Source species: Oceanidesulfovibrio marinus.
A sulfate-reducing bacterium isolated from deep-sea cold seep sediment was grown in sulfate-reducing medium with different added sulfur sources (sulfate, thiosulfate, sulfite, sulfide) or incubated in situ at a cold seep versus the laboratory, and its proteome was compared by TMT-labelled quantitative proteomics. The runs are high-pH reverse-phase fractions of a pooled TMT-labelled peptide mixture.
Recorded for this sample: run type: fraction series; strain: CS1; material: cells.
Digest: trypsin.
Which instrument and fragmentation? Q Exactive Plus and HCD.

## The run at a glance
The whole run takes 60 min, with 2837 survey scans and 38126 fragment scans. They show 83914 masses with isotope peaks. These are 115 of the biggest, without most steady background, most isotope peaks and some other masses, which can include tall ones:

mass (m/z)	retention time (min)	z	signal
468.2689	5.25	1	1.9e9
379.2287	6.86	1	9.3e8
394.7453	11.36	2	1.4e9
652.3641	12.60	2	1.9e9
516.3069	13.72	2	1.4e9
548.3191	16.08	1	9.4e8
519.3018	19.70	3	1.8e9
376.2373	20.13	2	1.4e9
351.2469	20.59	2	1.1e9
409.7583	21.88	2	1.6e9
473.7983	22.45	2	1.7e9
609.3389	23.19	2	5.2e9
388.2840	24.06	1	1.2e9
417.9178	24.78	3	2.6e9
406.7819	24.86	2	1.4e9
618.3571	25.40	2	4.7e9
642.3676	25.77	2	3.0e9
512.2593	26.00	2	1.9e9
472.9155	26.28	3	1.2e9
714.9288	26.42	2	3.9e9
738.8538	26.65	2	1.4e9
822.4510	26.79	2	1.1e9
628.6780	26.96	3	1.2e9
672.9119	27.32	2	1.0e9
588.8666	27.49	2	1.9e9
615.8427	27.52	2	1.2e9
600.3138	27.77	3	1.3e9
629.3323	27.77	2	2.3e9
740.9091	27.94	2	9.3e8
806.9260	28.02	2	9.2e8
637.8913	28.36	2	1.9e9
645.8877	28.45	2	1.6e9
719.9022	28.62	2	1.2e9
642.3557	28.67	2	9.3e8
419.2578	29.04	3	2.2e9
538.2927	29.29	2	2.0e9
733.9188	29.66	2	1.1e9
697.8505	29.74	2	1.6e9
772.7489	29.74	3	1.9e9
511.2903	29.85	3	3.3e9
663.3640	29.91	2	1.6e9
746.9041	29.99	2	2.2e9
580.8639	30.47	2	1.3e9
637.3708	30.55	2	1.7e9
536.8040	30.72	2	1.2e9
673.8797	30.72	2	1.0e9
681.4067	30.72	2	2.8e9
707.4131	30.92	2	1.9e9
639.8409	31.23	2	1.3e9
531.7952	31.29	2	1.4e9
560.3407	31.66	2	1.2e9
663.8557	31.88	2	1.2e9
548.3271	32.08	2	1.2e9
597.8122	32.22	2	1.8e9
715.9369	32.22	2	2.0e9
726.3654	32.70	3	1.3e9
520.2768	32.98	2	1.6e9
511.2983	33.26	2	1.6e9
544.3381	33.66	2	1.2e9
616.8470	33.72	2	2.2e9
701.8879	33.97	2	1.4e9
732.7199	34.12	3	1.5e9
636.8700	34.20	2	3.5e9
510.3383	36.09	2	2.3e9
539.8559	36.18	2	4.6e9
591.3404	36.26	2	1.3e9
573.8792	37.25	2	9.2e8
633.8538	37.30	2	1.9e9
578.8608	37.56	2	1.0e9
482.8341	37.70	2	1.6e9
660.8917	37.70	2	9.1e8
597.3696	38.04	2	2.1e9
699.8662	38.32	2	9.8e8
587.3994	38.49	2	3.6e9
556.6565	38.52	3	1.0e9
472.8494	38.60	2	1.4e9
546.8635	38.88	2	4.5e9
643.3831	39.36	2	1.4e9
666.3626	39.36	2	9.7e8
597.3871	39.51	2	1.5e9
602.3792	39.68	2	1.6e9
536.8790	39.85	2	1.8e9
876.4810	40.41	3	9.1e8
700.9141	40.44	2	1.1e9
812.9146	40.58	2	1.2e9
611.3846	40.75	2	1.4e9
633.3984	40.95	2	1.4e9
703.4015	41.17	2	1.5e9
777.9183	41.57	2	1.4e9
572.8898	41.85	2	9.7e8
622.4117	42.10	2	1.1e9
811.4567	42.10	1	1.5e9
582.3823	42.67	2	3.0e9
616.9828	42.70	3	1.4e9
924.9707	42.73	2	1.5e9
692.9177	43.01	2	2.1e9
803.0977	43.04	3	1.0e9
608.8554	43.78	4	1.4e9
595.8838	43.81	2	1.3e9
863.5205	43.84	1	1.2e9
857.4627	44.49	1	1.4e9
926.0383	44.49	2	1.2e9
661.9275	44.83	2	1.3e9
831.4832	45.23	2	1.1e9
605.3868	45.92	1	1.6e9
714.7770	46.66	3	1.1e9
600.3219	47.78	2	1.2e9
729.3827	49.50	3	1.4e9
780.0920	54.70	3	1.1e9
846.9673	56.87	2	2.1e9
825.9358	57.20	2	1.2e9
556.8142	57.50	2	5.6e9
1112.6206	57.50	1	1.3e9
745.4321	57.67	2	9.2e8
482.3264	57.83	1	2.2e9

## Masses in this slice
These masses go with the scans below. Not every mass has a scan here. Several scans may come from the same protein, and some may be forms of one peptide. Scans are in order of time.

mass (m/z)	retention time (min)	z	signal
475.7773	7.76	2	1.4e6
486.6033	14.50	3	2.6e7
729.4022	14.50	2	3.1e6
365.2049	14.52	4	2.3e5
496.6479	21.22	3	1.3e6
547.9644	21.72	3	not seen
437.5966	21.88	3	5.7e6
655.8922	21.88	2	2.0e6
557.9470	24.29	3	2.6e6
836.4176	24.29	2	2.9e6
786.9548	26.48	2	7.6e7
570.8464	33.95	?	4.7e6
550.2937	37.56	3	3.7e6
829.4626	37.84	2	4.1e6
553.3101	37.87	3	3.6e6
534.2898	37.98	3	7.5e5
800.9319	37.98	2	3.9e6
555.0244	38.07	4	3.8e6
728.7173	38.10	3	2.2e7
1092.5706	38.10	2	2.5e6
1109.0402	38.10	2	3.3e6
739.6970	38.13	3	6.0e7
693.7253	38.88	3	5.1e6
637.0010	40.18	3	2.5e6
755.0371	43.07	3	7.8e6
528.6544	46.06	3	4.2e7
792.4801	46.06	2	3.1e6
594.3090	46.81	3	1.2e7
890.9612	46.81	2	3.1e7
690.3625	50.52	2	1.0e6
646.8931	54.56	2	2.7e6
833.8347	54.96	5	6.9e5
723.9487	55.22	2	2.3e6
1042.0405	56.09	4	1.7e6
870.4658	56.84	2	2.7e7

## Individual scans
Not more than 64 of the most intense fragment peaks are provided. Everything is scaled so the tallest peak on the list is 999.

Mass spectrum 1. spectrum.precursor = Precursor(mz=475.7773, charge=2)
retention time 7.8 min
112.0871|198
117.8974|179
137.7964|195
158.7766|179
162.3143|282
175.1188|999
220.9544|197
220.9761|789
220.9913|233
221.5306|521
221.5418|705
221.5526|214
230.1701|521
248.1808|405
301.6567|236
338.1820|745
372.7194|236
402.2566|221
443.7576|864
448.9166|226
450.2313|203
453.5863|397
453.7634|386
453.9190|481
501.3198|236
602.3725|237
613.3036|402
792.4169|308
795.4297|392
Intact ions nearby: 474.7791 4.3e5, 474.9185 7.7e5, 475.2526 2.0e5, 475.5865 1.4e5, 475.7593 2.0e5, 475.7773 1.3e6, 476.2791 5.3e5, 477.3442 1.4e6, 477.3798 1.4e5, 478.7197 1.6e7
Assignment: [TMT6plex]-TAVTSSR
Match probability: 55%
Source protein: histidine kinase (E8L03_01610, A0ABX6ND74), if the peptide is right
Peak identities:
* 175.1188 = y1
* 450.2313 = y4
* 402.2566 = b2
* 501.3198 = b3
* 602.3725 = b4
* 112.0871 = Imm-R-NH3
* 230.1701 = whole tag

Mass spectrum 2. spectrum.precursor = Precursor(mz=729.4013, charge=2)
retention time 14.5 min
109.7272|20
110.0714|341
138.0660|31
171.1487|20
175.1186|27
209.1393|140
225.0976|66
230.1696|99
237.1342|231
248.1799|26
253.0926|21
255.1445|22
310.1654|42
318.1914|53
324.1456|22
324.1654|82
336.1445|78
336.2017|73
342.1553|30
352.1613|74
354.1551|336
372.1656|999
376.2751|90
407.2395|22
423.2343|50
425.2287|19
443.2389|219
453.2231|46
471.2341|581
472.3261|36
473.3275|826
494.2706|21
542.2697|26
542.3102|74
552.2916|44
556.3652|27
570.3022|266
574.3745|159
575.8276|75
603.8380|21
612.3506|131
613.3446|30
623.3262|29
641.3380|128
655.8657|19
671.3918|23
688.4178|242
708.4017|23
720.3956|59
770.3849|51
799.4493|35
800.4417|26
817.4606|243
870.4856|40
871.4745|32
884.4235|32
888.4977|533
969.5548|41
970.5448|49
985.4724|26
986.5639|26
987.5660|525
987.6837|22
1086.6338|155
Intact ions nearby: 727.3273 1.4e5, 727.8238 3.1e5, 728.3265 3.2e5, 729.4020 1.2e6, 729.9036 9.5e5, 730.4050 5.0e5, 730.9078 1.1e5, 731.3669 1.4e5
Assignment: FSHVVAENTPK[TMT6plex]
Match probability: 99%
Source protein: C4-dicarboxylate ABC transporter (DQK91_02275, A0A6P1ZQB6)
Peak identities:
* 376.2751 = y1
* 473.3275 = y2
* 574.3745 = y3
* 688.4178 = y4
* 817.4606 = y5
* 888.4977 = y6
* 987.5660 = y7
* 1086.6338 = y8
* 612.3506 = y9++
* 655.8657 = y10++
* 372.1656 = b3
* 471.2341 = b4
* 570.3022 = b5
* 641.3380 = b6
* 770.3849 = b7
* 884.4235 = b8
* 985.4724 = b9
* 556.3652 = y3-H2O
* 671.3918 = y4-NH3
* 799.4493 = y5-H2O
* 870.4856 = y6-H2O
* 871.4745 = y6-NH3
* 969.5548 = y7-H2O
* 970.5448 = y7-NH3
* 603.8380 = y9-NH3++
* 354.1551 = b3-H2O
* 453.2231 = b4-H2O
* 552.2916 = b5-H2O
* 623.3262 = b6-H2O
* 443.2389 = a4
* 542.3102 = a5
* 613.3446 = a6
* 720.3956 = precursor-H2O++
* 209.1393 = HV-CO internal
* 225.0976 = SH internal
* 237.1342 = HV internal
* 324.1654 = SHV internal
* 336.2017 = HVV internal
* 407.2395 = HVVA internal
* 423.2343 = SHVV internal
* 110.0714 = Imm-H
* 230.1696 = whole tag

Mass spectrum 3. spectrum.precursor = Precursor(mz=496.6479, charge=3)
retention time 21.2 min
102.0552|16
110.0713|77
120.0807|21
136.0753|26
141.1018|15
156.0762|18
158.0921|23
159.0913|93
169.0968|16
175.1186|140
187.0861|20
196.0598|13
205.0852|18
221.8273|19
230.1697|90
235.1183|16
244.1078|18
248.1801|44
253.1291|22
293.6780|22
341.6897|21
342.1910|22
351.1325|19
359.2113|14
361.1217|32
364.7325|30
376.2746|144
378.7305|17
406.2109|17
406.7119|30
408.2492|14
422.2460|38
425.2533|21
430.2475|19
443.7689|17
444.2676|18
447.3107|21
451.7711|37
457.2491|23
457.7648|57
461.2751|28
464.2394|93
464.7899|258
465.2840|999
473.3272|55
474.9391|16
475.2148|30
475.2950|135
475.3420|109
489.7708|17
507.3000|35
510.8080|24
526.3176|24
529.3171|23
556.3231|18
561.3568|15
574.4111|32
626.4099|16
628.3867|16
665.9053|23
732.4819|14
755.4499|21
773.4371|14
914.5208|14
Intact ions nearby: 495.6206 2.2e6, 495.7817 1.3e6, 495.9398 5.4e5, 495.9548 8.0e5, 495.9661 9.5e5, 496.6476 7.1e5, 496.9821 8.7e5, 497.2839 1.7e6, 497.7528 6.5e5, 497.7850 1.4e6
Assignment: [TMT6plex]-RAEAVSAVVK[TMT6plex]
Match probability: 70%
Source protein: Lactate utilization protein (DQK91_10510, A0A6P1ZIQ6), if the peptide is right
Peak identities:
* 376.2746 = y1
* 475.3420 = y2
* 574.4111 = y3
* 732.4819 = y5
* 293.6780 = b3++
* 378.7305 = b5++
* 422.2460 = b6++
* 914.5208 = b7
* 457.7648 = b7++
* 507.3000 = b8++
* 102.0552 = Imm-E
* 230.1697 = whole tag

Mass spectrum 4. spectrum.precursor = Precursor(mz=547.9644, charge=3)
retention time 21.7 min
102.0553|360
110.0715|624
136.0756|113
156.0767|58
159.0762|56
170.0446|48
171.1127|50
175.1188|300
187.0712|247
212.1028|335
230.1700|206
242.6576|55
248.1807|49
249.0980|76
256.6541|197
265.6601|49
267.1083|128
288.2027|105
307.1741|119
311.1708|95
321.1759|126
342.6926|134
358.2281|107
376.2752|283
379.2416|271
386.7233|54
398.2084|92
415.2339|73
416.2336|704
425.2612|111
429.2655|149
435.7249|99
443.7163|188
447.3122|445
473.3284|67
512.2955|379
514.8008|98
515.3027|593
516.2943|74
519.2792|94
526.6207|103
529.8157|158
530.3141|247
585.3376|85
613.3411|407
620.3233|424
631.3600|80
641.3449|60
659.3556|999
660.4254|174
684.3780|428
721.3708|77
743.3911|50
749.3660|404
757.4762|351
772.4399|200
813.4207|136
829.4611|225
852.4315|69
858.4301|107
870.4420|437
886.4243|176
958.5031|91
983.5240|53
Assignment: [TMT6plex]-QATELGEATSHLR
Match probability: 99%
Source protein: histidine kinase (E8L03_01610, A0ABX6ND74)
Peak identities:
* 175.1188 = y1
* 288.2027 = y2
* 425.2612 = y3
* 512.2955 = y4
* 613.3411 = y5
* 307.1741 = y5++
* 684.3780 = y6
* 342.6926 = y6++
* 813.4207 = y7
* 870.4420 = y8
* 435.7249 = y8++
* 983.5240 = y9
* 358.2281 = b1
* 429.2655 = b2
* 530.3141 = b3
* 659.3556 = b4
* 772.4399 = b5
* 829.4611 = b6
* 958.5031 = b7
* 398.2084 = y7-H2O++
* 852.4315 = y8-H2O
* 641.3449 = b4-H2O
* 631.3600 = a4
* 159.0762 = GE-CO internal
* 171.1127 = LG internal
* 187.0712 = GE internal
* 102.0553 = Imm-E
* 110.0715 = Imm-H
* 230.1700 = whole tag

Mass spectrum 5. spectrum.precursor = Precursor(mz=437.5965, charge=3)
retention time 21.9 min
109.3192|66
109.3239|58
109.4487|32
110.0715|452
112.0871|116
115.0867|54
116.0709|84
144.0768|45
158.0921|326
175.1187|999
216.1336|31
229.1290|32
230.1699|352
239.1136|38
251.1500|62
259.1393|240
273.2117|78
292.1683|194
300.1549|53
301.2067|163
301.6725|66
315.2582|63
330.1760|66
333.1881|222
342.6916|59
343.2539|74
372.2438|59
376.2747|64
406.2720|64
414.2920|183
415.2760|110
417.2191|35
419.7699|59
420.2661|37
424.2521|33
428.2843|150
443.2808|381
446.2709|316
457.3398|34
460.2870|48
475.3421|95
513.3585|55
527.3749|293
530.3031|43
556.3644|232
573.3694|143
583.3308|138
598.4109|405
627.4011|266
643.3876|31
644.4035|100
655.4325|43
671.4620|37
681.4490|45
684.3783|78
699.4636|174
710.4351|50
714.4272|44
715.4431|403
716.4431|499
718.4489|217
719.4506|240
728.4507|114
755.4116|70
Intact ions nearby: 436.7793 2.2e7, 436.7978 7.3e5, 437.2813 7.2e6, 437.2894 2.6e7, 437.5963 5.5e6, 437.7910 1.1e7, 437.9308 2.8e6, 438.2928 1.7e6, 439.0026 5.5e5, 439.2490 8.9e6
Assignment: [TMT6plex]-AAAIATHLGTR
Match probability: 99%
Source protein: asparagine synthase (glutamine-hydrolyzing) (asnB, A0ABX6NIH2)
Peak identities:
* 175.1187 = y1
* 333.1881 = y3
* 446.2709 = y4
* 583.3308 = y5
* 292.1683 = y5++
* 684.3783 = y6
* 342.6916 = y6++
* 755.4116 = y7
* 301.2067 = b1
* 372.2438 = b2
* 443.2808 = b3
* 556.3644 = b4
* 627.4011 = b5
* 728.4507 = b6
* 158.0921 = y1-NH3
* 259.1393 = y2-NH3
* 710.4351 = b6-H2O
* 424.2521 = b7-H2O++
* 273.2117 = a1
* 239.1136 = TH internal
* 251.1500 = HL internal
* 110.0715 = Imm-H
* 112.0871 = Imm-R-NH3
* 230.1699 = whole tag

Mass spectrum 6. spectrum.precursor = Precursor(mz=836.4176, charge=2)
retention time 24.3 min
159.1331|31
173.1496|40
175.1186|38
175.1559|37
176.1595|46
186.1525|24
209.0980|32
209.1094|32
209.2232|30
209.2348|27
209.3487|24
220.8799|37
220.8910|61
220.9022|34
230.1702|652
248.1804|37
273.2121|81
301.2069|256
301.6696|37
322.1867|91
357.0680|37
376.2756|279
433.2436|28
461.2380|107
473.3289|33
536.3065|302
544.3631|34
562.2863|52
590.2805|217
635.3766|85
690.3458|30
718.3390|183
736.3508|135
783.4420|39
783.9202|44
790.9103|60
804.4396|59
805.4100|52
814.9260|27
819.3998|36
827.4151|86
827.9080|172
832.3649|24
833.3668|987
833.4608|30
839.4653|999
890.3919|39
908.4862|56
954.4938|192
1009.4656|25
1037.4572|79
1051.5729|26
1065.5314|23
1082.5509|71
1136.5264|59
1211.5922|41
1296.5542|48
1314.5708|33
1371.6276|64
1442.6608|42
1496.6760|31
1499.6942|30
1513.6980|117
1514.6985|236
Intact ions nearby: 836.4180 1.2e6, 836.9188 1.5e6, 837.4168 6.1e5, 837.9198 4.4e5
Assignment: [TMT6plex]-AC[Carbamidomethyl]EQN[Deamidated]GFVC[Carbamidomethyl]K[TMT6plex]
Match probability: 99%
Source protein: Lactate utilization protein (DQK91_10510, A0A6P1ZIQ6)
Peak identities:
* 376.2756 = y1
* 536.3065 = y2
* 635.3766 = y3
* 839.4653 = y5
* 954.4938 = y6
* 1082.5509 = y7
* 1211.5922 = y8
* 1371.6276 = y9
* 301.2069 = b1
* 461.2380 = b2
* 590.2805 = b3
* 718.3390 = b4
* 833.3668 = b5
* 890.3919 = b6
* 1037.4572 = b7
* 1136.5264 = b8
* 1296.5542 = b9
* 1065.5314 = y7-NH3
* 273.2121 = a1
* 433.2436 = a2
* 562.2863 = a3
* 690.3458 = a4
* 1009.4656 = a7
* 827.4151 = precursor-H2O++
* 827.9080 = precursor-NH3++
* 230.1702 = whole tag

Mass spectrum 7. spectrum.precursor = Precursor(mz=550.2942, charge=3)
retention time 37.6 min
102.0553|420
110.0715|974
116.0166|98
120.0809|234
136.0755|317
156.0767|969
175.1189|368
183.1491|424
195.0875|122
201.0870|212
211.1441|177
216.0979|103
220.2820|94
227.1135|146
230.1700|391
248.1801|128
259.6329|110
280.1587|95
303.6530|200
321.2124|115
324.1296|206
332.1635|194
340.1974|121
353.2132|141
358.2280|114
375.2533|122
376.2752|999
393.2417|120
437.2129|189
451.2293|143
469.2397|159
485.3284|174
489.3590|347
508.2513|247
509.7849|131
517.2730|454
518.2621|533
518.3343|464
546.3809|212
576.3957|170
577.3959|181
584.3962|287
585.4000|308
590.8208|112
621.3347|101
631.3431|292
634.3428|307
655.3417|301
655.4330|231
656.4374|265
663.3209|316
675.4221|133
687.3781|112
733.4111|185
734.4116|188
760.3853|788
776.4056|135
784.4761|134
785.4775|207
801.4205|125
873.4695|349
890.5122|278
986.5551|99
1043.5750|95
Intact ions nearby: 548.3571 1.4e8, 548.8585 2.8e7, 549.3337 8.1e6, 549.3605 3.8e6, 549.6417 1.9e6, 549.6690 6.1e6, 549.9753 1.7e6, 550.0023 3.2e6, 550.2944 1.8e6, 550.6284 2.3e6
Assignment: [TMT6plex]-QC[Carbamidomethyl]LELLGHELAH
Match probability: 99%
Source protein: histidine kinase (E8L03_01610, A0ABX6ND74)
Peak identities:
* 156.0767 = y1
* 227.1135 = y2
* 340.1974 = y3
* 469.2397 = y4
* 303.6530 = y5++
* 663.3209 = y6
* 332.1635 = y6++
* 776.4056 = y7
* 358.2280 = b1
* 518.2621 = b2
* 631.3431 = b3
* 760.3853 = b4
* 873.4695 = b5
* 986.5551 = b6
* 1043.5750 = b7
* 590.8208 = b8++
* 655.3417 = b9++
* 451.2293 = y4-H2O
* 324.1296 = GHE internal
* 437.2129 = LGHE internal
* 102.0553 = Imm-E
* 110.0715 = Imm-H
* 230.1700 = whole tag

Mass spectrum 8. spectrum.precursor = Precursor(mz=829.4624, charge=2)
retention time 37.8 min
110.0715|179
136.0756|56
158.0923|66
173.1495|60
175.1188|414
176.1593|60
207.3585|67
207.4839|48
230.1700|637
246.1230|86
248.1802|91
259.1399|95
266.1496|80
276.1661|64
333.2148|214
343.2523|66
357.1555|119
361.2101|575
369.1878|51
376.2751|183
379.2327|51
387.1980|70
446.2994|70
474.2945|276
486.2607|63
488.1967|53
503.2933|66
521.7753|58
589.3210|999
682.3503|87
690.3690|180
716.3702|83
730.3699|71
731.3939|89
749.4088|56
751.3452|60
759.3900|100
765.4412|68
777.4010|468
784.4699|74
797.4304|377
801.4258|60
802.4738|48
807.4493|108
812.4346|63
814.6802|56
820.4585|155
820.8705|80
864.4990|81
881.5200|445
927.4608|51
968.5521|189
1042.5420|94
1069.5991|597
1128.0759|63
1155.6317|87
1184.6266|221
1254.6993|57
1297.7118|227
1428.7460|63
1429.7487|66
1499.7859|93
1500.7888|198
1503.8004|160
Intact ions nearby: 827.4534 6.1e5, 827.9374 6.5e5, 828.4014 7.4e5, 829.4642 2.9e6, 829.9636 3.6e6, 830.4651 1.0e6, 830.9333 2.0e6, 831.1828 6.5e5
Assignment: [TMT6plex]-MLDTSPPAIVQTR
Match probability: 99%
Source protein: histidine kinase (E8L03_01610, A0ABX6ND74)
Peak identities:
* 175.1188 = y1
* 276.1661 = y2
* 503.2933 = y4
* 784.4699 = y7
* 881.5200 = y8
* 968.5521 = y9
* 1069.5991 = y10
* 1184.6266 = y11
* 1297.7118 = y12
* 361.2101 = b1
* 474.2945 = b2
* 589.3210 = b3
* 690.3690 = b4
* 777.4010 = b5
* 1042.5420 = b8
* 1155.6317 = b9
* 1254.6993 = b10
* 158.0923 = y1-NH3
* 259.1399 = y2-NH3
* 387.1980 = y3-NH3
* 864.4990 = y8-NH3
* 759.3900 = b5-H2O
* 333.2148 = a1
* 446.2994 = a2
* 749.4088 = a5
* 820.4585 = precursor-H2O++
* 266.1496 = PPA internal
* 379.2327 = PPAI internal
* 230.1700 = whole tag

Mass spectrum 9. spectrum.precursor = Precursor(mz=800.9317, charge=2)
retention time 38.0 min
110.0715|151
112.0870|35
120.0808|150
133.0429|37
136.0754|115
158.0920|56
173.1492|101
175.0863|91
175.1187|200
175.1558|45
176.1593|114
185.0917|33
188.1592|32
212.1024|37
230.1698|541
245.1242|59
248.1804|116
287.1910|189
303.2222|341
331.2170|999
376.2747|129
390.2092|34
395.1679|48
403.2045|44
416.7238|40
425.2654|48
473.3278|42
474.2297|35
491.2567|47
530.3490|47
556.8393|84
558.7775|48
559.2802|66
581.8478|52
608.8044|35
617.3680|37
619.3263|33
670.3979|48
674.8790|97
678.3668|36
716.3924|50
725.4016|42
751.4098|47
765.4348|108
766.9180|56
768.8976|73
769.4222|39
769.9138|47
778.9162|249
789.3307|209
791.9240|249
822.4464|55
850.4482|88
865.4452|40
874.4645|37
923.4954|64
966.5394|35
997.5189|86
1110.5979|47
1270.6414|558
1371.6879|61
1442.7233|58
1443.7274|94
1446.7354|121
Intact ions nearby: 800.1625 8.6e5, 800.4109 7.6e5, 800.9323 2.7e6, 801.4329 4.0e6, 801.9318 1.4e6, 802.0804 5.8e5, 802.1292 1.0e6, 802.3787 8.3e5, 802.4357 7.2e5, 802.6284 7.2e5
Assignment: [TMT6plex]-TPSYTAFITGASR
Match probability: 99%
Source protein: Lactate utilization protein (DQK91_10510, A0A6P1ZIQ6)
Peak identities:
* 175.1187 = y1
* 390.2092 = y4
* 491.2567 = y5
* 751.4098 = y7
* 822.4464 = y8
* 923.4954 = y9
* 1270.6414 = y12
* 331.2170 = b1
* 678.3668 = b4
* 850.4482 = b6
* 997.5189 = b7
* 1110.5979 = b8
* 158.0920 = y1-NH3
* 245.1242 = y2-NH3
* 474.2297 = y5-NH3
* 303.2222 = a1
* 791.9240 = precursor-H2O++
* 185.0917 = PS internal
* 112.0870 = Imm-R-NH3
* 120.0808 = Imm-F
* 136.0754 = Imm-Y
* 230.1698 = whole tag

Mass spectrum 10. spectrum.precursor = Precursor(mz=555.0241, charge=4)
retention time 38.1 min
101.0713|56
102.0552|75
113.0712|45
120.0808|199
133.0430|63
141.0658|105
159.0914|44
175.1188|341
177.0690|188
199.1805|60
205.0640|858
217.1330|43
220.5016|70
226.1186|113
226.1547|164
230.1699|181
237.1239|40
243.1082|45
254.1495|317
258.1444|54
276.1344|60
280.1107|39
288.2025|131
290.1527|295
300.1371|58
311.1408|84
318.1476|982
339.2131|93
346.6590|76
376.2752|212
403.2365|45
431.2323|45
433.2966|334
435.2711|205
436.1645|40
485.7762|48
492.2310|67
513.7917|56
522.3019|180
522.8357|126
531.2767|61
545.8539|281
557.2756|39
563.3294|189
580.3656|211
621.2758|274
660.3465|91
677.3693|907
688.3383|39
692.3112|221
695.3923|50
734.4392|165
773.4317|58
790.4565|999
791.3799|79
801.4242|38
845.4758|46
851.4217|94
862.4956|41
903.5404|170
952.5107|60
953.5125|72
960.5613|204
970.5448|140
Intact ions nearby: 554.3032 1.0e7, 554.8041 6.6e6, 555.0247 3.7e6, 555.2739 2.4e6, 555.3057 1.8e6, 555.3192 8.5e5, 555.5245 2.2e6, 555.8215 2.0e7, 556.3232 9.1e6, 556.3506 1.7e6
Assignment: [TMT6plex]-DM[Oxidation]EAVEC[Carbamidomethyl]FQQGPFGK[TMT6plex]
Match probability: 99%
Source protein: C4-dicarboxylate ABC transporter (DQK91_02275, A0A6P1ZQB6)
Peak identities:
* 376.2752 = y1
* 433.2966 = y2
* 580.3656 = y3
* 339.2131 = y4++
* 734.4392 = y5
* 862.4956 = y6
* 492.2310 = b2
* 621.2758 = b3
* 692.3112 = b4
* 791.3799 = b5
* 845.4758 = y6-NH3
* 557.2756 = b3-CH4SO
* 101.0713 = Imm-Q
* 102.0552 = Imm-E
* 120.0808 = Imm-F
* 133.0430 = Imm-C(cam)
* 230.1699 = whole tag

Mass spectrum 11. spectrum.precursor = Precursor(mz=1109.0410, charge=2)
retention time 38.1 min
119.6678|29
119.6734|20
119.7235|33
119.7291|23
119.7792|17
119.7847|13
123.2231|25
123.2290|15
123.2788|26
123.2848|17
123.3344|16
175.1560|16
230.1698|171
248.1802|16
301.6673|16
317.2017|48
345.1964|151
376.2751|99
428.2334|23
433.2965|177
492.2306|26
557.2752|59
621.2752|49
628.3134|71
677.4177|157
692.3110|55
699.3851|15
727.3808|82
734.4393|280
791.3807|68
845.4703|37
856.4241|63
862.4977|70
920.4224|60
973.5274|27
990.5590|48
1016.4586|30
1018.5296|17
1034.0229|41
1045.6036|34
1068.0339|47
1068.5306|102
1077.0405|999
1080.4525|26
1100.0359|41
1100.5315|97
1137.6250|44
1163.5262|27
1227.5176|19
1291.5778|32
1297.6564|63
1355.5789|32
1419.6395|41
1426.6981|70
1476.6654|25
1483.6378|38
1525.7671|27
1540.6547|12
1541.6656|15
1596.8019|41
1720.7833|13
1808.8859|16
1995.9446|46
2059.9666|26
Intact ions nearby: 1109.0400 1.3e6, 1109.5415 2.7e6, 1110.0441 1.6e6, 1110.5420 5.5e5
The same neutral mass as scan 10, in a different charge state and at about the same time. The peaks in common include that scan's b2, b3, b4, b5, y1, y2, y5 and y6.
Assignment: [TMT6plex]-DM[Oxidation]EAVEC[Carbamidomethyl]FQQGPFGK[TMT6plex]
Match probability: 99%
Source protein: C4-dicarboxylate ABC transporter (DQK91_02275, A0A6P1ZQB6)
Peak identities:
* 376.2751 = y1
* 433.2965 = y2
* 677.4177 = y4
* 734.4393 = y5
* 862.4977 = y6
* 990.5590 = y7
* 1137.6250 = y8
* 1297.6564 = y9
* 1426.6981 = y10
* 1525.7671 = y11
* 1596.8019 = y12
* 345.1964 = b1
* 492.2306 = b2
* 621.2752 = b3
* 692.3110 = b4
* 791.3807 = b5
* 920.4224 = b6
* 1080.4525 = b7
* 1227.5176 = b8
* 1355.5789 = b9
* 1483.6378 = b10
* 1540.6547 = b11
* 845.4703 = y6-NH3
* 973.5274 = y7-NH3
* 1808.8859 = y14-CH4SO
* 428.2334 = b2-CH4SO
* 557.2752 = b3-CH4SO
* 628.3134 = b4-CH4SO
* 727.3808 = b5-CH4SO
* 856.4241 = b6-CH4SO
* 1016.4586 = b7-CH4SO
* 1163.5262 = b8-CH4SO
* 1291.5778 = b9-CH4SO
* 1419.6395 = b10-CH4SO
* 1476.6654 = b11-CH4SO
* 1720.7833 = b13-CH4SO
* 317.2017 = a1
* 1077.0405 = precursor-CH4SO++
* 1100.0359 = precursor-H2O++
* 1100.5315 = precursor-NH3++
* 230.1698 = whole tag
* 1541.6656 = b11 13C

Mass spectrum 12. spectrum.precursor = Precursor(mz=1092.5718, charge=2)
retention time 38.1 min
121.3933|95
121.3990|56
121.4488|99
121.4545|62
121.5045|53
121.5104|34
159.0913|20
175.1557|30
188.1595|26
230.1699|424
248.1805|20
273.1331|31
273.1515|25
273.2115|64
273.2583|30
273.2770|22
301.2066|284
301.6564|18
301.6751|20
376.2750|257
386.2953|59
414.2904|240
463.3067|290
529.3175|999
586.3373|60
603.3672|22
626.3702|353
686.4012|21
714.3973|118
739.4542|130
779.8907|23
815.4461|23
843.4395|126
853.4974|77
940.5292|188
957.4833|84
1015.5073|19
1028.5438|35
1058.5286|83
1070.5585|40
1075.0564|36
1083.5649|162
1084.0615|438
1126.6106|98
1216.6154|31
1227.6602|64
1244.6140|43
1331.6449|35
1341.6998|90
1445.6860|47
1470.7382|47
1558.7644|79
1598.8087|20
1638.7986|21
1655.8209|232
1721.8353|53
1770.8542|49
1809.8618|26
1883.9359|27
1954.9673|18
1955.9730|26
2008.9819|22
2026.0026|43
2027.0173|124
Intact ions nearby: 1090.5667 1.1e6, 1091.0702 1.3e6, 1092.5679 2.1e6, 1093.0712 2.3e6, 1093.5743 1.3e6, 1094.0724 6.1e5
Assignment: [TMT6plex]-AIDGQENTWSNIYSK[TMT6plex]
Match probability: 99%
Source protein: C4-dicarboxylate ABC transporter (DQK91_02275, A0A6P1ZQB6)
Peak identities:
* 376.2750 = y1
* 463.3067 = y2
* 626.3702 = y3
* 739.4542 = y4
* 853.4974 = y5
* 940.5292 = y6
* 1126.6106 = y7
* 1227.6602 = y8
* 1341.6998 = y9
* 1470.7382 = y10
* 1598.8087 = y11
* 1655.8209 = y12
* 1770.8542 = y13
* 1883.9359 = y14
* 301.2066 = b1
* 414.2904 = b2
* 529.3175 = b3
* 586.3373 = b4
* 714.3973 = b5
* 843.4395 = b6
* 957.4833 = b7
* 1058.5286 = b8
* 1244.6140 = b9
* 1331.6449 = b10
* 1445.6860 = b11
* 1558.7644 = b12
* 1721.8353 = b13
* 1638.7986 = y12-NH3
* 273.2115 = a1
* 386.2953 = a2
* 686.4012 = a5
* 815.4461 = a6
* 1216.6154 = a9
* 1083.5649 = precursor-H2O++
* 1084.0615 = precursor-NH3++
* 159.0913 = Imm-W
* 230.1699 = whole tag

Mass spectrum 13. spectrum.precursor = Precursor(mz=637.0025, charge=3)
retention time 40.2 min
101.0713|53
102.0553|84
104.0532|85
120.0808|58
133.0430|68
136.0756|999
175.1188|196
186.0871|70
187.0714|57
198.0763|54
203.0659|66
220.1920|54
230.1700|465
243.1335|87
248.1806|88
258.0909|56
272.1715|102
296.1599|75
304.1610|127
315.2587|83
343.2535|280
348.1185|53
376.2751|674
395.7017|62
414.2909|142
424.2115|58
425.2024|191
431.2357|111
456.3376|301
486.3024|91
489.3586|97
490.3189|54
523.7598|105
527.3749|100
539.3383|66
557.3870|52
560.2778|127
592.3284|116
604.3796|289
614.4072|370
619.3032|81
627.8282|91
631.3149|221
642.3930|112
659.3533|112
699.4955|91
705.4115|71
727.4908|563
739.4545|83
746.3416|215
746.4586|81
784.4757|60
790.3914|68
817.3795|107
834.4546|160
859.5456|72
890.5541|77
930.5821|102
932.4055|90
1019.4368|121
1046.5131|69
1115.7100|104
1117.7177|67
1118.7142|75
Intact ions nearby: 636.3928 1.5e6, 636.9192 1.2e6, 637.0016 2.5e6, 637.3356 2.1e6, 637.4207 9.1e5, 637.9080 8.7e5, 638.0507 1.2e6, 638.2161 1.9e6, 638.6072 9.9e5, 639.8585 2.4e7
Assignment: [TMT6plex]-ILTGLYSDADAEQQR
Match probability: 99%
Source protein: histidine kinase (E8L03_01610, A0ABX6ND74)
Peak identities:
* 175.1188 = y1
* 431.2357 = y3
* 560.2778 = y4
* 631.3149 = y5
* 746.3416 = y6
* 817.3795 = y7
* 932.4055 = y8
* 1019.4368 = y9
* 343.2535 = b1
* 456.3376 = b2
* 557.3870 = b3
* 614.4072 = b4
* 727.4908 = b5
* 890.5541 = b6
* 315.2587 = a1
* 699.4955 = a5
* 187.0714 = DA internal
* 203.0659 = SD internal
* 101.0713 = Imm-Q
* 102.0553 = Imm-E
* 136.0756 = Imm-Y
* 230.1700 = whole tag

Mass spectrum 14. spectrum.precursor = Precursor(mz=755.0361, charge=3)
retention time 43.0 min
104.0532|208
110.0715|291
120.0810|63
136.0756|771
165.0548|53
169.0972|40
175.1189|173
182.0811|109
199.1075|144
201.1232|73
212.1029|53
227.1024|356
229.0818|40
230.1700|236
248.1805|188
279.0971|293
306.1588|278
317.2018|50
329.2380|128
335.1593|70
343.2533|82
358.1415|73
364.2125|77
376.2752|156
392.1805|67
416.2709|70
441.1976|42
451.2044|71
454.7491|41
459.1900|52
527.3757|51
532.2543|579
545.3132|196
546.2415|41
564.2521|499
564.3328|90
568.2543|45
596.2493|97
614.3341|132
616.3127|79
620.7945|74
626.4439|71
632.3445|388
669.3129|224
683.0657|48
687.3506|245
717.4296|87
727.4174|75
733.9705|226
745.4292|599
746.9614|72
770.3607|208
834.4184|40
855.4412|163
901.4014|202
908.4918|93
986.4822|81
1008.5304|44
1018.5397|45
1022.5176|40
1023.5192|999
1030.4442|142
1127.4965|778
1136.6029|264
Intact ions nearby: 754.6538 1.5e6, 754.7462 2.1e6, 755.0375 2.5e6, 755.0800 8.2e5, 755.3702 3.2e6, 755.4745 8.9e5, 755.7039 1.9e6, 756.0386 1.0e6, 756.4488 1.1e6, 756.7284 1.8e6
Assignment: [TMT6plex]-SVESLYDLPEMTHPEMR
Match probability: 99%
Source protein: histidine kinase (E8L03_01610, A0ABX6ND74)
Peak identities:
* 175.1189 = y1
* 306.1588 = y2
* 532.2543 = y4
* 669.3129 = y5
* 335.1593 = y5++
* 770.3607 = y6
* 901.4014 = y7
* 451.2044 = y7++
* 1030.4442 = y8
* 1127.4965 = y9
* 564.2521 = y9++
* 620.7945 = y10++
* 317.2018 = b1
* 416.2709 = b2
* 545.3132 = b3
* 632.3445 = b4
* 745.4292 = b5
* 908.4918 = b6
* 1023.5192 = b7
* 1136.6029 = b8
* 614.3341 = b4-H2O
* 727.4174 = b5-H2O
* 717.4296 = a5
* 199.1075 = PE-CO internal
* 201.1232 = SL internal
* 227.1024 = PE internal
* 279.0971 = YD internal
* 358.1415 = PEM internal
* 392.1805 = LYD internal
* 459.1900 = PEMT internal
* 596.2493 = PEMTH internal
* 104.0532 = Imm-M
* 110.0715 = Imm-H
* 136.0756 = Imm-Y
* 230.1700 = whole tag

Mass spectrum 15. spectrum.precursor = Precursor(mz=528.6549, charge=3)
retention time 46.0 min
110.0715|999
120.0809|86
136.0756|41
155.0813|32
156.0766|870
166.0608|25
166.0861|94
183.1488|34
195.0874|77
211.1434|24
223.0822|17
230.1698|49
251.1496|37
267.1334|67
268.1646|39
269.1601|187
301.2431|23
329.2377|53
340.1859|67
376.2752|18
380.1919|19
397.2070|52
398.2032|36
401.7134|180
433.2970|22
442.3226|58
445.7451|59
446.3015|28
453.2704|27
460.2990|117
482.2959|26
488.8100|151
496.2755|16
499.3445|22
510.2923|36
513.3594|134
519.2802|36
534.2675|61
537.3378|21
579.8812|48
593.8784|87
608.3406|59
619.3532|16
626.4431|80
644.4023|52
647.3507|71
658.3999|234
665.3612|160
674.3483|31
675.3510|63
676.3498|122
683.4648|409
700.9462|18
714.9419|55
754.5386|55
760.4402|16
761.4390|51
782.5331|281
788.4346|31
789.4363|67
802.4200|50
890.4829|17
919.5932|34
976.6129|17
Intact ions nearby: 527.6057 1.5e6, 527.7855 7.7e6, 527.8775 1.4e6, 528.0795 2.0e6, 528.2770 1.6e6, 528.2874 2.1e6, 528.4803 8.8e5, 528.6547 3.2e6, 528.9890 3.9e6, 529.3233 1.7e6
Assignment: [TMT6plex]-VLALGVHGPLELH
Match probability: 99%
Source protein: Lactate utilization protein (DQK91_10510, A0A6P1ZIQ6)
Peak identities:
* 156.0766 = y1
* 269.1601 = y2
* 398.2032 = y3
* 608.3406 = y5
* 665.3612 = y6
* 802.4200 = y7
* 401.7134 = y7++
* 329.2377 = b1
* 442.3226 = b2
* 513.3594 = b3
* 626.4431 = b4
* 683.4648 = b5
* 782.5331 = b6
* 919.5932 = b7
* 460.2990 = b7++
* 976.6129 = b8
* 488.8100 = b8++
* 537.3378 = b9++
* 593.8784 = b10++
* 658.3999 = b11++
* 714.9419 = b12++
* 251.1496 = y2-H2O
* 380.1919 = y3-H2O
* 647.3507 = y6-H2O
* 619.3532 = y12-H2O++
* 301.2431 = a1
* 754.5386 = a6
* 155.0813 = GP internal
* 183.1488 = PL-CO internal
* 195.0874 = HG internal
* 211.1434 = PL internal
* 268.1646 = GPL internal
* 340.1859 = PLE internal
* 397.2070 = GPLE internal
* 453.2704 = PLEL internal
* 110.0715 = Imm-H
* 230.1698 = whole tag

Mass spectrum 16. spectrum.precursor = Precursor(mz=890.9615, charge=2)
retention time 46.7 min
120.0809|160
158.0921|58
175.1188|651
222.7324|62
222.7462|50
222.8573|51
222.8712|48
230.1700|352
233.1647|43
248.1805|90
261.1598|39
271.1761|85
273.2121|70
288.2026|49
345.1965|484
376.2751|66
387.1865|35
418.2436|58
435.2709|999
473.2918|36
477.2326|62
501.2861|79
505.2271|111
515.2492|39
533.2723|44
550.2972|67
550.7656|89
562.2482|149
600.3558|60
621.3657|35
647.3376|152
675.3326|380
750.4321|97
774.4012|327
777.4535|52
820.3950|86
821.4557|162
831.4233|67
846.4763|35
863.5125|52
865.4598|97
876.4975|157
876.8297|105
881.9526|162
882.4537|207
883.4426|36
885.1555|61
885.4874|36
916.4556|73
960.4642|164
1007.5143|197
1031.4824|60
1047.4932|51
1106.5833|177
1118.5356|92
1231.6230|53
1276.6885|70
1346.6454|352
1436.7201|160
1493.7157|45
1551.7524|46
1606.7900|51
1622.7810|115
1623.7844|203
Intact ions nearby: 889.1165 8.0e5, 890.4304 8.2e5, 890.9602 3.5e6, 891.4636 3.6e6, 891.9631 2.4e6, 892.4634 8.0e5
Assignment: [TMT6plex]-DC[Carbamidomethyl]GIVGESAIDFIR
Match probability: 99%
Source protein: DeoR family transcriptional regulator (DQK91_16800, A0A6P1ZE29)
Peak identities:
* 175.1188 = y1
* 288.2026 = y2
* 435.2709 = y3
* 550.2972 = y4
* 821.4557 = y7
* 1007.5143 = y9
* 1106.5833 = y10
* 1276.6885 = y12
* 1436.7201 = y13
* 345.1965 = b1
* 505.2271 = b2
* 562.2482 = b3
* 675.3326 = b4
* 774.4012 = b5
* 831.4233 = b6
* 960.4642 = b7
* 1047.4932 = b8
* 1118.5356 = b9
* 1231.6230 = b10
* 1346.6454 = b11
* 1493.7157 = b12
* 1606.7900 = b13
* 158.0921 = y1-NH3
* 271.1761 = y2-NH3
* 418.2436 = y3-NH3
* 533.2723 = y4-NH3
* 477.2326 = a2
* 647.3376 = a4
* 881.9526 = precursor-H2O++
* 233.1647 = FI-CO internal
* 261.1598 = FI internal
* 387.1865 = SAID internal
* 120.0809 = Imm-F
* 230.1700 = whole tag
* 882.4537 = precursor-H2O++ 13C

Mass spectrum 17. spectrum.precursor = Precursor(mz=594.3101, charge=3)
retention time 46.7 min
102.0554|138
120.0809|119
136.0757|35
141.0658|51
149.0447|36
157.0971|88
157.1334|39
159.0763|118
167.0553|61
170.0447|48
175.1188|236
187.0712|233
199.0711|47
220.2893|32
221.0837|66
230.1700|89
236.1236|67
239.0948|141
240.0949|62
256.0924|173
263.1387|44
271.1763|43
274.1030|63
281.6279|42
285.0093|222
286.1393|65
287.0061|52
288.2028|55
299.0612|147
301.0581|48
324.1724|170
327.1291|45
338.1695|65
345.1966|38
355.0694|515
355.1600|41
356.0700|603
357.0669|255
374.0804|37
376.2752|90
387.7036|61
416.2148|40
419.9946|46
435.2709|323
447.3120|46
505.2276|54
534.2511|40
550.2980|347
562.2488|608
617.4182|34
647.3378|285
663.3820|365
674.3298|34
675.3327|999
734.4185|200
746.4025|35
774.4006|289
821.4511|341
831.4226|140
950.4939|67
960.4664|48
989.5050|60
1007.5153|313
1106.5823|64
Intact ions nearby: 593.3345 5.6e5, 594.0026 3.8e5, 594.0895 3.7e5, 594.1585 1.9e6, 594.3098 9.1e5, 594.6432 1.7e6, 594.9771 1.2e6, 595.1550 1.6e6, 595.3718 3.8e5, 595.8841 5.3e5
The same neutral mass as scan 16, at another charge and at about the same time. Recurring here: scan 16's b7, y1, y2, y3, y4, y7, y9 and y10.
Assignment: [TMT6plex]-DC[Carbamidomethyl]GIVGESAIDFIR
Match probability: 99%
Source protein: DeoR family transcriptional regulator (DQK91_16800, A0A6P1ZE29)
Peak identities:
* 175.1188 = y1
* 288.2028 = y2
* 435.2709 = y3
* 550.2980 = y4
* 663.3820 = y5
* 734.4185 = y6
* 821.4511 = y7
* 950.4939 = y8
* 1007.5153 = y9
* 1106.5823 = y10
* 345.1966 = b1
* 505.2276 = b2
* 562.2488 = b3
* 675.3327 = b4
* 774.4006 = b5
* 831.4226 = b6
* 960.4664 = b7
* 271.1763 = y2-NH3
* 989.5050 = y9-H2O
* 534.2511 = a3
* 647.3378 = a4
* 746.4025 = a5
* 141.0658 = SA-H2O internal
* 157.0971 = VG internal
* 159.0763 = SA internal
* 187.0712 = GE internal
* 256.0924 = GES-H2O internal
* 274.1030 = GES internal
* 286.1393 = VGE internal
* 102.0554 = Imm-E
* 120.0809 = Imm-F
* 230.1700 = whole tag

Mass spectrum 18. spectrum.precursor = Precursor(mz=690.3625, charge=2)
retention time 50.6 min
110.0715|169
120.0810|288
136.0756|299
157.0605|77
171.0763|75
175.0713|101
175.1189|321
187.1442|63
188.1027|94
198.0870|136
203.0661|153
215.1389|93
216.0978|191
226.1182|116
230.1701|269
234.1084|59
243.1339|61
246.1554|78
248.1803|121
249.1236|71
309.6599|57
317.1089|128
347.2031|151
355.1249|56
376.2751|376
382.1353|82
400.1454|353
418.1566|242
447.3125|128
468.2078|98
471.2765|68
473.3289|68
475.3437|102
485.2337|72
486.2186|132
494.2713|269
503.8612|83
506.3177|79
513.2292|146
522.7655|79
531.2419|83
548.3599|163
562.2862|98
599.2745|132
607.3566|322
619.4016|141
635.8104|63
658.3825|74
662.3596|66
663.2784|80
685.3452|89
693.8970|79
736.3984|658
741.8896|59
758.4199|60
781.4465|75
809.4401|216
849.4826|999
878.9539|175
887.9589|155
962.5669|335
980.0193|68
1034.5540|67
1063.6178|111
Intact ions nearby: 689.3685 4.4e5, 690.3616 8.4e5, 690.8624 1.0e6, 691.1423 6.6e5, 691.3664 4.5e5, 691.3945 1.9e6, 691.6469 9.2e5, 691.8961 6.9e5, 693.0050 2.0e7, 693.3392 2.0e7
Assignment: SDNTLIELFTAR
Match probability: 99%
Source protein: Lactate utilization protein (DQK91_10510, A0A6P1ZIQ6)
Peak identities:
* 175.1189 = y1
* 246.1554 = y2
* 347.2031 = y3
* 494.2713 = y4
* 607.3566 = y5
* 736.3984 = y6
* 849.4826 = y7
* 962.5669 = y8
* 1063.6178 = y9
* 203.0661 = b2
* 317.1089 = b3
* 418.1566 = b4
* 531.2419 = b5
* 400.1454 = b4-H2O
* 513.2292 = b5-H2O
* 175.0713 = a2
* 187.1442 = TL-CO internal
* 188.1027 = NT-CO internal
* 198.0870 = NT-H2O internal
* 215.1389 = TL internal
* 216.0978 = NT internal
* 243.1339 = IE internal
* 249.1236 = FT internal
* 120.0810 = Imm-F

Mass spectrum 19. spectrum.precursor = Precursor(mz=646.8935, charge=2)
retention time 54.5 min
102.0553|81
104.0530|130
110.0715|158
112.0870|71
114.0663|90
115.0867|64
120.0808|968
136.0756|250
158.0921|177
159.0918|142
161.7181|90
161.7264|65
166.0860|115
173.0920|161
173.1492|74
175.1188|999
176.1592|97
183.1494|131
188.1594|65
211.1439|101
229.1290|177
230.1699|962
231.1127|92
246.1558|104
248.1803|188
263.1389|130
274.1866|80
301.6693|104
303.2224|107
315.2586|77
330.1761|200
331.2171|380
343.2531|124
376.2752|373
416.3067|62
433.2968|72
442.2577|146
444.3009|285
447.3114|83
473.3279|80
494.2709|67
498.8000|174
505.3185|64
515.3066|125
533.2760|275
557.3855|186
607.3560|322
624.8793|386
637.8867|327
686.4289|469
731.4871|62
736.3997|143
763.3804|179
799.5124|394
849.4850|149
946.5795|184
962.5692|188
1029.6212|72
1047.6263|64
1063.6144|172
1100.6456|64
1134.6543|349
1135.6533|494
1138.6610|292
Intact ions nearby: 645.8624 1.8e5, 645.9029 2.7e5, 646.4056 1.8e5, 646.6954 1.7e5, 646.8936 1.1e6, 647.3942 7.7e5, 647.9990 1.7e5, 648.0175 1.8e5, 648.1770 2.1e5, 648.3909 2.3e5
Compared with scan 18, this peptide measures about 86.94 Da lighter. The peaks in common include scan 18's y1, y2, y4, y5, y6, y7 and y8. Shifted by that mass: scan 18's b4 to 331.2171 (b1 here), b5 to 444.3009 (b2 here).
Assignment: [TMT6plex]-TLIELFTAR
Match probability: 99%
Source protein: Lactate utilization protein (DQK91_10510, A0A6P1ZIQ6)
Peak identities:
* 175.1188 = y1
* 246.1558 = y2
* 494.2709 = y4
* 607.3560 = y5
* 736.3997 = y6
* 849.4850 = y7
* 962.5692 = y8
* 331.2171 = b1
* 444.3009 = b2
* 557.3855 = b3
* 686.4289 = b4
* 799.5124 = b5
* 946.5795 = b6
* 1047.6263 = b7
* 158.0921 = y1-NH3
* 229.1290 = y2-NH3
* 330.1761 = y3-NH3
* 1029.6212 = b7-H2O
* 1100.6456 = b8-H2O
* 303.2224 = a1
* 416.3067 = a2
* 637.8867 = precursor-H2O++
* 173.0920 = TA internal
* 102.0553 = Imm-E
* 112.0870 = Imm-R-NH3
* 120.0808 = Imm-F
* 230.1699 = whole tag

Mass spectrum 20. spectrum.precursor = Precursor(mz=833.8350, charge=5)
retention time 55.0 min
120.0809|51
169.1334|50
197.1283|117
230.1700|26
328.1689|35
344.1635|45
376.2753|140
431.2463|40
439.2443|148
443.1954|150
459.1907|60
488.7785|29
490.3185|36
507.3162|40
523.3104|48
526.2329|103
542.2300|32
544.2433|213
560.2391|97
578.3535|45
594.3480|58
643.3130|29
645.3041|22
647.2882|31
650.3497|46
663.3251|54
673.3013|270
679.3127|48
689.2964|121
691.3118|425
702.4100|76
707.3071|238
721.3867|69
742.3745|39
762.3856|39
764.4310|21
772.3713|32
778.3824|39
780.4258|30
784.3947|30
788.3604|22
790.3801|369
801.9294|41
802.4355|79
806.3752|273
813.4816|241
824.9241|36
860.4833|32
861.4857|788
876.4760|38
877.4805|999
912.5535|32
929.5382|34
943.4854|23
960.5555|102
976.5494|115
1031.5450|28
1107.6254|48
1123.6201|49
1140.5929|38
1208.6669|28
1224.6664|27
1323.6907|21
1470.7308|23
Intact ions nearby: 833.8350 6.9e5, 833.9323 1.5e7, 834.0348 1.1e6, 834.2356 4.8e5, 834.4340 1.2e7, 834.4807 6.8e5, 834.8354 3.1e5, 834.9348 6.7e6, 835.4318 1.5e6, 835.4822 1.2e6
Assignment: [TMT6plex]-ALWVEAM[Oxidation]K[TMT6plex]PVW[Dioxidation]DEFAPAIGQDNIDAAVAC[Carbamidomethyl]NK[TMT6plex]
Match probability: 20%
Alternative assignments: [TMT6plex]-ALW[Dioxidation]VEAM[Oxidation]K[TMT6plex]PVWDEFAPAIGQDNIDAAVAC[Carbamidomethyl]NK[TMT6plex], probability 10%
Source protein: C4-dicarboxylate ABC transporter (DQK91_02275, A0A6P1ZQB6), if the peptide is right
Peak identities (best match):
* 376.2753 = y1
* 490.3185 = y2
* 650.3497 = y3
* 721.3867 = y4
* 943.4854 = y16++
* 702.4100 = b8++
* 1031.5450 = b13++
* 1140.5929 = b15++
* 120.0809 = Imm-F
* 230.1700 = whole tag

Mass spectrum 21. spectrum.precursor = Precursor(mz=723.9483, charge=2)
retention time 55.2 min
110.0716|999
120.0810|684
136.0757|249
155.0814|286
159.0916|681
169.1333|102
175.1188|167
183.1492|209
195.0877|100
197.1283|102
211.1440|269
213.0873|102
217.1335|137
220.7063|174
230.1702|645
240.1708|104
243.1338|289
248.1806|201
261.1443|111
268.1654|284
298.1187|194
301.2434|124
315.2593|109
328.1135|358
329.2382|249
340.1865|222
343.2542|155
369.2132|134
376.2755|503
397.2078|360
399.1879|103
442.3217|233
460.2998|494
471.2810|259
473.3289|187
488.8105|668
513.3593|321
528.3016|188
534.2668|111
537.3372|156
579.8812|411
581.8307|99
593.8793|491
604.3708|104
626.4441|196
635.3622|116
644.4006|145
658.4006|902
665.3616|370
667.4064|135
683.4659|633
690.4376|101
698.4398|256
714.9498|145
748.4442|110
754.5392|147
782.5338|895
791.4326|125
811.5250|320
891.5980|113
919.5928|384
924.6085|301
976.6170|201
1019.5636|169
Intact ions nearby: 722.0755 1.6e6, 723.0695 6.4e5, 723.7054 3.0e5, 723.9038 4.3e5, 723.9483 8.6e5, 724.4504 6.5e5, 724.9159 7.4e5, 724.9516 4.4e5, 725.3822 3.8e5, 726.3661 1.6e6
Compared with scan 15, the neutral mass is about 137.06 Da lighter. The peaks in common include scan 15's b6, b7, b7++, b8, b8++, b9++, b10++ and b11++. Moved by the same mass: that scan's y3 to 261.1443 (y2 here), y5 to 471.2810 (y4 here), y6 to 528.3016 (y5 here), y7 to 665.3616 (y6 here).
Assignment: [TMT6plex]-VLALGVHGPLEL
Match probability: 99%
Source protein: Lactate utilization protein (DQK91_10510, A0A6P1ZIQ6)
Peak identities:
* 261.1443 = y2
* 471.2810 = y4
* 528.3016 = y5
* 665.3616 = y6
* 329.2382 = b1
* 442.3217 = b2
* 513.3593 = b3
* 626.4441 = b4
* 683.4659 = b5
* 782.5338 = b6
* 919.5928 = b7
* 460.2998 = b7++
* 976.6170 = b8
* 488.8105 = b8++
* 537.3372 = b9++
* 593.8793 = b10++
* 658.4006 = b11++
* 243.1338 = y2-H2O
* 301.2434 = a1
* 754.5392 = a6
* 891.5980 = a7
* 155.0814 = GP internal
* 183.1492 = PL-CO internal
* 195.0877 = HG internal
* 211.1440 = PL internal
* 268.1654 = GPL internal
* 340.1865 = PLE internal
* 397.2078 = GPLE internal
* 110.0716 = Imm-H
* 230.1702 = whole tag

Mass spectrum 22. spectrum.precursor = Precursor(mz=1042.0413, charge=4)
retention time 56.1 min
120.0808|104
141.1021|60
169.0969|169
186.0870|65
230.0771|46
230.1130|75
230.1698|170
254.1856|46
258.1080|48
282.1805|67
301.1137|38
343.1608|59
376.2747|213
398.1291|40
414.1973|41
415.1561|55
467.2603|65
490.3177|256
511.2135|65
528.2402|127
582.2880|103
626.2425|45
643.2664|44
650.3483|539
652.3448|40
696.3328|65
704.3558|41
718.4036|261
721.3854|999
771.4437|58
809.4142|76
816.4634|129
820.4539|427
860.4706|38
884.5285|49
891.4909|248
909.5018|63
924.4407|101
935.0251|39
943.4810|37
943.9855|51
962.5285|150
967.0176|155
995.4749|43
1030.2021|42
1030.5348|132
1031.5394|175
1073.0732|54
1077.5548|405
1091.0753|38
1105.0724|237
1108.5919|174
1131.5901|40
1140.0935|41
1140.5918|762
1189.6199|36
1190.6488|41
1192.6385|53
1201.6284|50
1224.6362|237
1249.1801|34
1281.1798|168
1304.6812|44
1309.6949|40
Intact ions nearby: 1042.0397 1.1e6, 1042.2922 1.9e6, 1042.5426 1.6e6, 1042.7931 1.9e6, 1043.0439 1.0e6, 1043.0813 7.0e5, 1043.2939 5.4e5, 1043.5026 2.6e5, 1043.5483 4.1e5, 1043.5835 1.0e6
Assignment: [TMT6plex]-ALW[Dioxidation]VEAM[Oxidation]K[TMT6plex]PVWDEFAPAIGQDNIDAAVAC[Carbamidomethyl]NK[TMT6plex]
Match probability: 85%
Source protein: C4-dicarboxylate ABC transporter (DQK91_02275, A0A6P1ZQB6)
Peak identities:
* 376.2747 = y1
* 490.3177 = y2
* 650.3483 = y3
* 721.3854 = y4
* 820.4539 = y5
* 891.4909 = y6
* 962.5285 = y7
* 1077.5548 = y8
* 1190.6488 = y9
* 1304.6812 = y10
* 943.4810 = y16++
* 860.4706 = b5
* 718.4036 = b8++
* 816.4634 = b10++
* 909.5018 = b11++
* 967.0176 = b12++
* 1031.5394 = b13++
* 1105.0724 = b14++
* 1140.5918 = b15++
* 1224.6362 = b17++
* 1281.1798 = b18++
* 1309.6949 = b19++
* 704.3558 = y4-NH3
* 1131.5901 = b15-H2O++
* 141.1021 = AP-CO internal
* 169.0969 = AP internal
* 186.0870 = GQ internal
* 230.0771 = DN internal
* 258.1080 = DAA internal
* 282.1805 = PAI internal
* 301.1137 = GQD internal
* 343.1608 = DNI internal
* 414.1973 = IGQD internal
* 415.1561 = GQDN internal
* 467.2603 = PAIGQ internal
* 582.2880 = PAIGQD internal
* 120.0808 = Imm-F
* 230.1698 = whole tag
* 943.9855 = y16++ 13C

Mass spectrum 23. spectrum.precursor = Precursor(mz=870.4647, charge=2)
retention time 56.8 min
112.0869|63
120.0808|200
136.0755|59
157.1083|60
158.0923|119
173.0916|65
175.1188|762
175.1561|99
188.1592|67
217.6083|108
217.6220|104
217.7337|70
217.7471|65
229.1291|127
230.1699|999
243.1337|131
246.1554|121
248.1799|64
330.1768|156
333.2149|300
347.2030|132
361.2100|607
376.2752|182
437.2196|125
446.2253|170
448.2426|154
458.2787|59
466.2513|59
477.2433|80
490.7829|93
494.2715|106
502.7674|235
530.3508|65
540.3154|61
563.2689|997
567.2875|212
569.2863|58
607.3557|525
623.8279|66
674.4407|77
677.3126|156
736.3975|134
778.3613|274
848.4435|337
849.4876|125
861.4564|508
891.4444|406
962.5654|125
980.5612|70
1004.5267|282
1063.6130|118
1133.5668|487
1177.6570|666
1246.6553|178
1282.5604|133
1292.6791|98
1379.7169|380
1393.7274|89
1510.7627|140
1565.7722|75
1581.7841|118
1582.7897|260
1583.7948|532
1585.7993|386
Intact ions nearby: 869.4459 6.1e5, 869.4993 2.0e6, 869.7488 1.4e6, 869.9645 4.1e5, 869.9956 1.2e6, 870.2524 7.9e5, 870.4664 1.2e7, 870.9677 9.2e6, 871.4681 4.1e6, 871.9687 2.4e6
Relative to scan 18, the neutral mass is about 360.20 Da heavier. Recurring here: that scan's y2, y3, y4, y5, y6, y7, y8 and y9. Moved by the same mass: scan 18's b2 to 563.2689 (b3 here), b3 to 677.3126 (b4 here), b4 to 778.3613 (b5 here), b5 to 891.4444 (b6 here).
Assignment: [TMT6plex]-MSDNTLIELFTAR
Match probability: 99%
Source protein: Lactate utilization protein (DQK91_10510, A0A6P1ZIQ6)
Peak identities:
* 175.1188 = y1
* 246.1554 = y2
* 347.2030 = y3
* 494.2715 = y4
* 607.3557 = y5
* 736.3975 = y6
* 849.4876 = y7
* 962.5654 = y8
* 1063.6130 = y9
* 1177.6570 = y10
* 1292.6791 = y11
* 1379.7169 = y12
* 361.2100 = b1
* 448.2426 = b2
* 563.2689 = b3
* 677.3126 = b4
* 778.3613 = b5
* 891.4444 = b6
* 1004.5267 = b7
* 1133.5668 = b8
* 1246.6553 = b9
* 1393.7274 = b10
* 157.1083 = y1-H2O
* 158.0923 = y1-NH3
* 229.1291 = y2-NH3
* 330.1768 = y3-NH3
* 477.2433 = y4-NH3
* 333.2149 = a1
* 861.4564 = precursor-H2O++
* 173.0916 = TA internal
* 243.1337 = IE internal
* 112.0869 = Imm-R-NH3
* 120.0808 = Imm-F
* 230.1699 = whole tag

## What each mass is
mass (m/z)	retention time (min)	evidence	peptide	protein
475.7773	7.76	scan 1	[TMT6plex]-TAVTSSR (uncertain)	histidine kinase (A0ABX6ND74), if the peptide is right
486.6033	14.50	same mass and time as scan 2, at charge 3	FSHVVAENTPK[TMT6plex]	C4-dicarboxylate ABC transporter (A0A6P1ZQB6)
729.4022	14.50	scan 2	FSHVVAENTPK[TMT6plex]	C4-dicarboxylate ABC transporter (A0A6P1ZQB6)
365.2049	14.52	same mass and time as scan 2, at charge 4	FSHVVAENTPK[TMT6plex]	C4-dicarboxylate ABC transporter (A0A6P1ZQB6)
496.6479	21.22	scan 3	[TMT6plex]-RAEAVSAVVK[TMT6plex] (uncertain)	Lactate utilization protein (A0A6P1ZIQ6), if the peptide is right
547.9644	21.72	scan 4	[TMT6plex]-QATELGEATSHLR	histidine kinase (A0ABX6ND74)
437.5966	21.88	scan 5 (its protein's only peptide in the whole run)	[TMT6plex]-AAAIATHLGTR	asnB (rests on one peptide)
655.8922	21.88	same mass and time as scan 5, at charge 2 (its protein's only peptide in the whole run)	[TMT6plex]-AAAIATHLGTR	asnB (rests on one peptide)
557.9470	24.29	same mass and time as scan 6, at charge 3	[TMT6plex]-AC[Carbamidomethyl]EQN[Deamidated]GFVC[Carbamidomethyl]K[TMT6plex]	Lactate utilization protein (A0A6P1ZIQ6)
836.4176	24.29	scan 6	[TMT6plex]-AC[Carbamidomethyl]EQN[Deamidated]GFVC[Carbamidomethyl]K[TMT6plex]	Lactate utilization protein (A0A6P1ZIQ6)
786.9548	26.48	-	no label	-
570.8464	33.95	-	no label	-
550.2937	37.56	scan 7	[TMT6plex]-QC[Carbamidomethyl]LELLGHELAH	histidine kinase (A0ABX6ND74)
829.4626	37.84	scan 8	[TMT6plex]-MLDTSPPAIVQTR	histidine kinase (A0ABX6ND74)
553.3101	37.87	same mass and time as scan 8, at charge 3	[TMT6plex]-MLDTSPPAIVQTR	histidine kinase (A0ABX6ND74)
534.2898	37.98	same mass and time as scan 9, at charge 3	[TMT6plex]-TPSYTAFITGASR	Lactate utilization protein (A0A6P1ZIQ6)
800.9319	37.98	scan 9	[TMT6plex]-TPSYTAFITGASR	Lactate utilization protein (A0A6P1ZIQ6)
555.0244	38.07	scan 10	[TMT6plex]-DM[Oxidation]EAVEC[Carbamidomethyl]FQQGPFGK[TMT6plex]	C4-dicarboxylate ABC transporter (A0A6P1ZQB6)
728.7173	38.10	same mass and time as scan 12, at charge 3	[TMT6plex]-AIDGQENTWSNIYSK[TMT6plex]	C4-dicarboxylate ABC transporter (A0A6P1ZQB6)
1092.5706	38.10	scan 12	[TMT6plex]-AIDGQENTWSNIYSK[TMT6plex]	C4-dicarboxylate ABC transporter (A0A6P1ZQB6)
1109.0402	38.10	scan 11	[TMT6plex]-DM[Oxidation]EAVEC[Carbamidomethyl]FQQGPFGK[TMT6plex]	C4-dicarboxylate ABC transporter (A0A6P1ZQB6)
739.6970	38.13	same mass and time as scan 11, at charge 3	[TMT6plex]-DM[Oxidation]EAVEC[Carbamidomethyl]FQQGPFGK[TMT6plex]	C4-dicarboxylate ABC transporter (A0A6P1ZQB6)
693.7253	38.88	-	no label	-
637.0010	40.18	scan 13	[TMT6plex]-ILTGLYSDADAEQQR	histidine kinase (A0ABX6ND74)
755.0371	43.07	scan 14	[TMT6plex]-SVESLYDLPEMTHPEMR	histidine kinase (A0ABX6ND74)
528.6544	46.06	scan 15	[TMT6plex]-VLALGVHGPLELH	Lactate utilization protein (A0A6P1ZIQ6)
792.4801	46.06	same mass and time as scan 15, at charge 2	[TMT6plex]-VLALGVHGPLELH	Lactate utilization protein (A0A6P1ZIQ6)
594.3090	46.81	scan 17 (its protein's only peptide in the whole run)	[TMT6plex]-DC[Carbamidomethyl]GIVGESAIDFIR	DeoR family transcriptional regulator (A0A6P1ZE29) (rests on one peptide)
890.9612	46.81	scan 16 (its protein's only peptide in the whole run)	[TMT6plex]-DC[Carbamidomethyl]GIVGESAIDFIR	DeoR family transcriptional regulator (A0A6P1ZE29) (rests on one peptide)
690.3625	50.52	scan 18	SDNTLIELFTAR	Lactate utilization protein (A0A6P1ZIQ6)
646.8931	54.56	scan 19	[TMT6plex]-TLIELFTAR	Lactate utilization protein (A0A6P1ZIQ6)
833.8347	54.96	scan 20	[TMT6plex]-ALWVEAM[Oxidation]K[TMT6plex]PVW[Dioxidation]DEFAPAIGQDNIDAAVAC[Carbamidomethyl]NK[TMT6plex] (only a guess)	C4-dicarboxylate ABC transporter (A0A6P1ZQB6), if the peptide is right
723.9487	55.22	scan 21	[TMT6plex]-VLALGVHGPLEL	Lactate utilization protein (A0A6P1ZIQ6)
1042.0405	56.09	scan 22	[TMT6plex]-ALW[Dioxidation]VEAM[Oxidation]K[TMT6plex]PVWDEFAPAIGQDNIDAAVAC[Carbamidomethyl]NK[TMT6plex]	C4-dicarboxylate ABC transporter (A0A6P1ZQB6)
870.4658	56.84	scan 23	[TMT6plex]-MSDNTLIELFTAR	Lactate utilization protein (A0A6P1ZIQ6)

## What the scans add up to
- Scans 2, 10, 11, 12 and 22: 4 peptides of C4-dicarboxylate ABC transporter (DQK91_02275, A0A6P1ZQB6). These scans cover residues 32-42, 114-128, 204-218 and 300-330 of its 330 residues. Scan 20 may belong here too.
- Scans 4, 7, 8, 13 and 14: 5 peptides of histidine kinase (E8L03_01610, A0ABX6ND74). These scans cover residues 3-15, 367-378, 608-624, 881-895 and 1063-1075 of its 1483 residues. Scan 1 may belong here too.
- Scans 6, 9, 15, 18, 19, 21 and 23: 7 peptides of Lactate utilization protein (DQK91_10510, A0A6P1ZIQ6). These scans cover residues 1-13, 87-96, 171-183 and 190-202 of its 209 residues. Scan 3 may belong here too.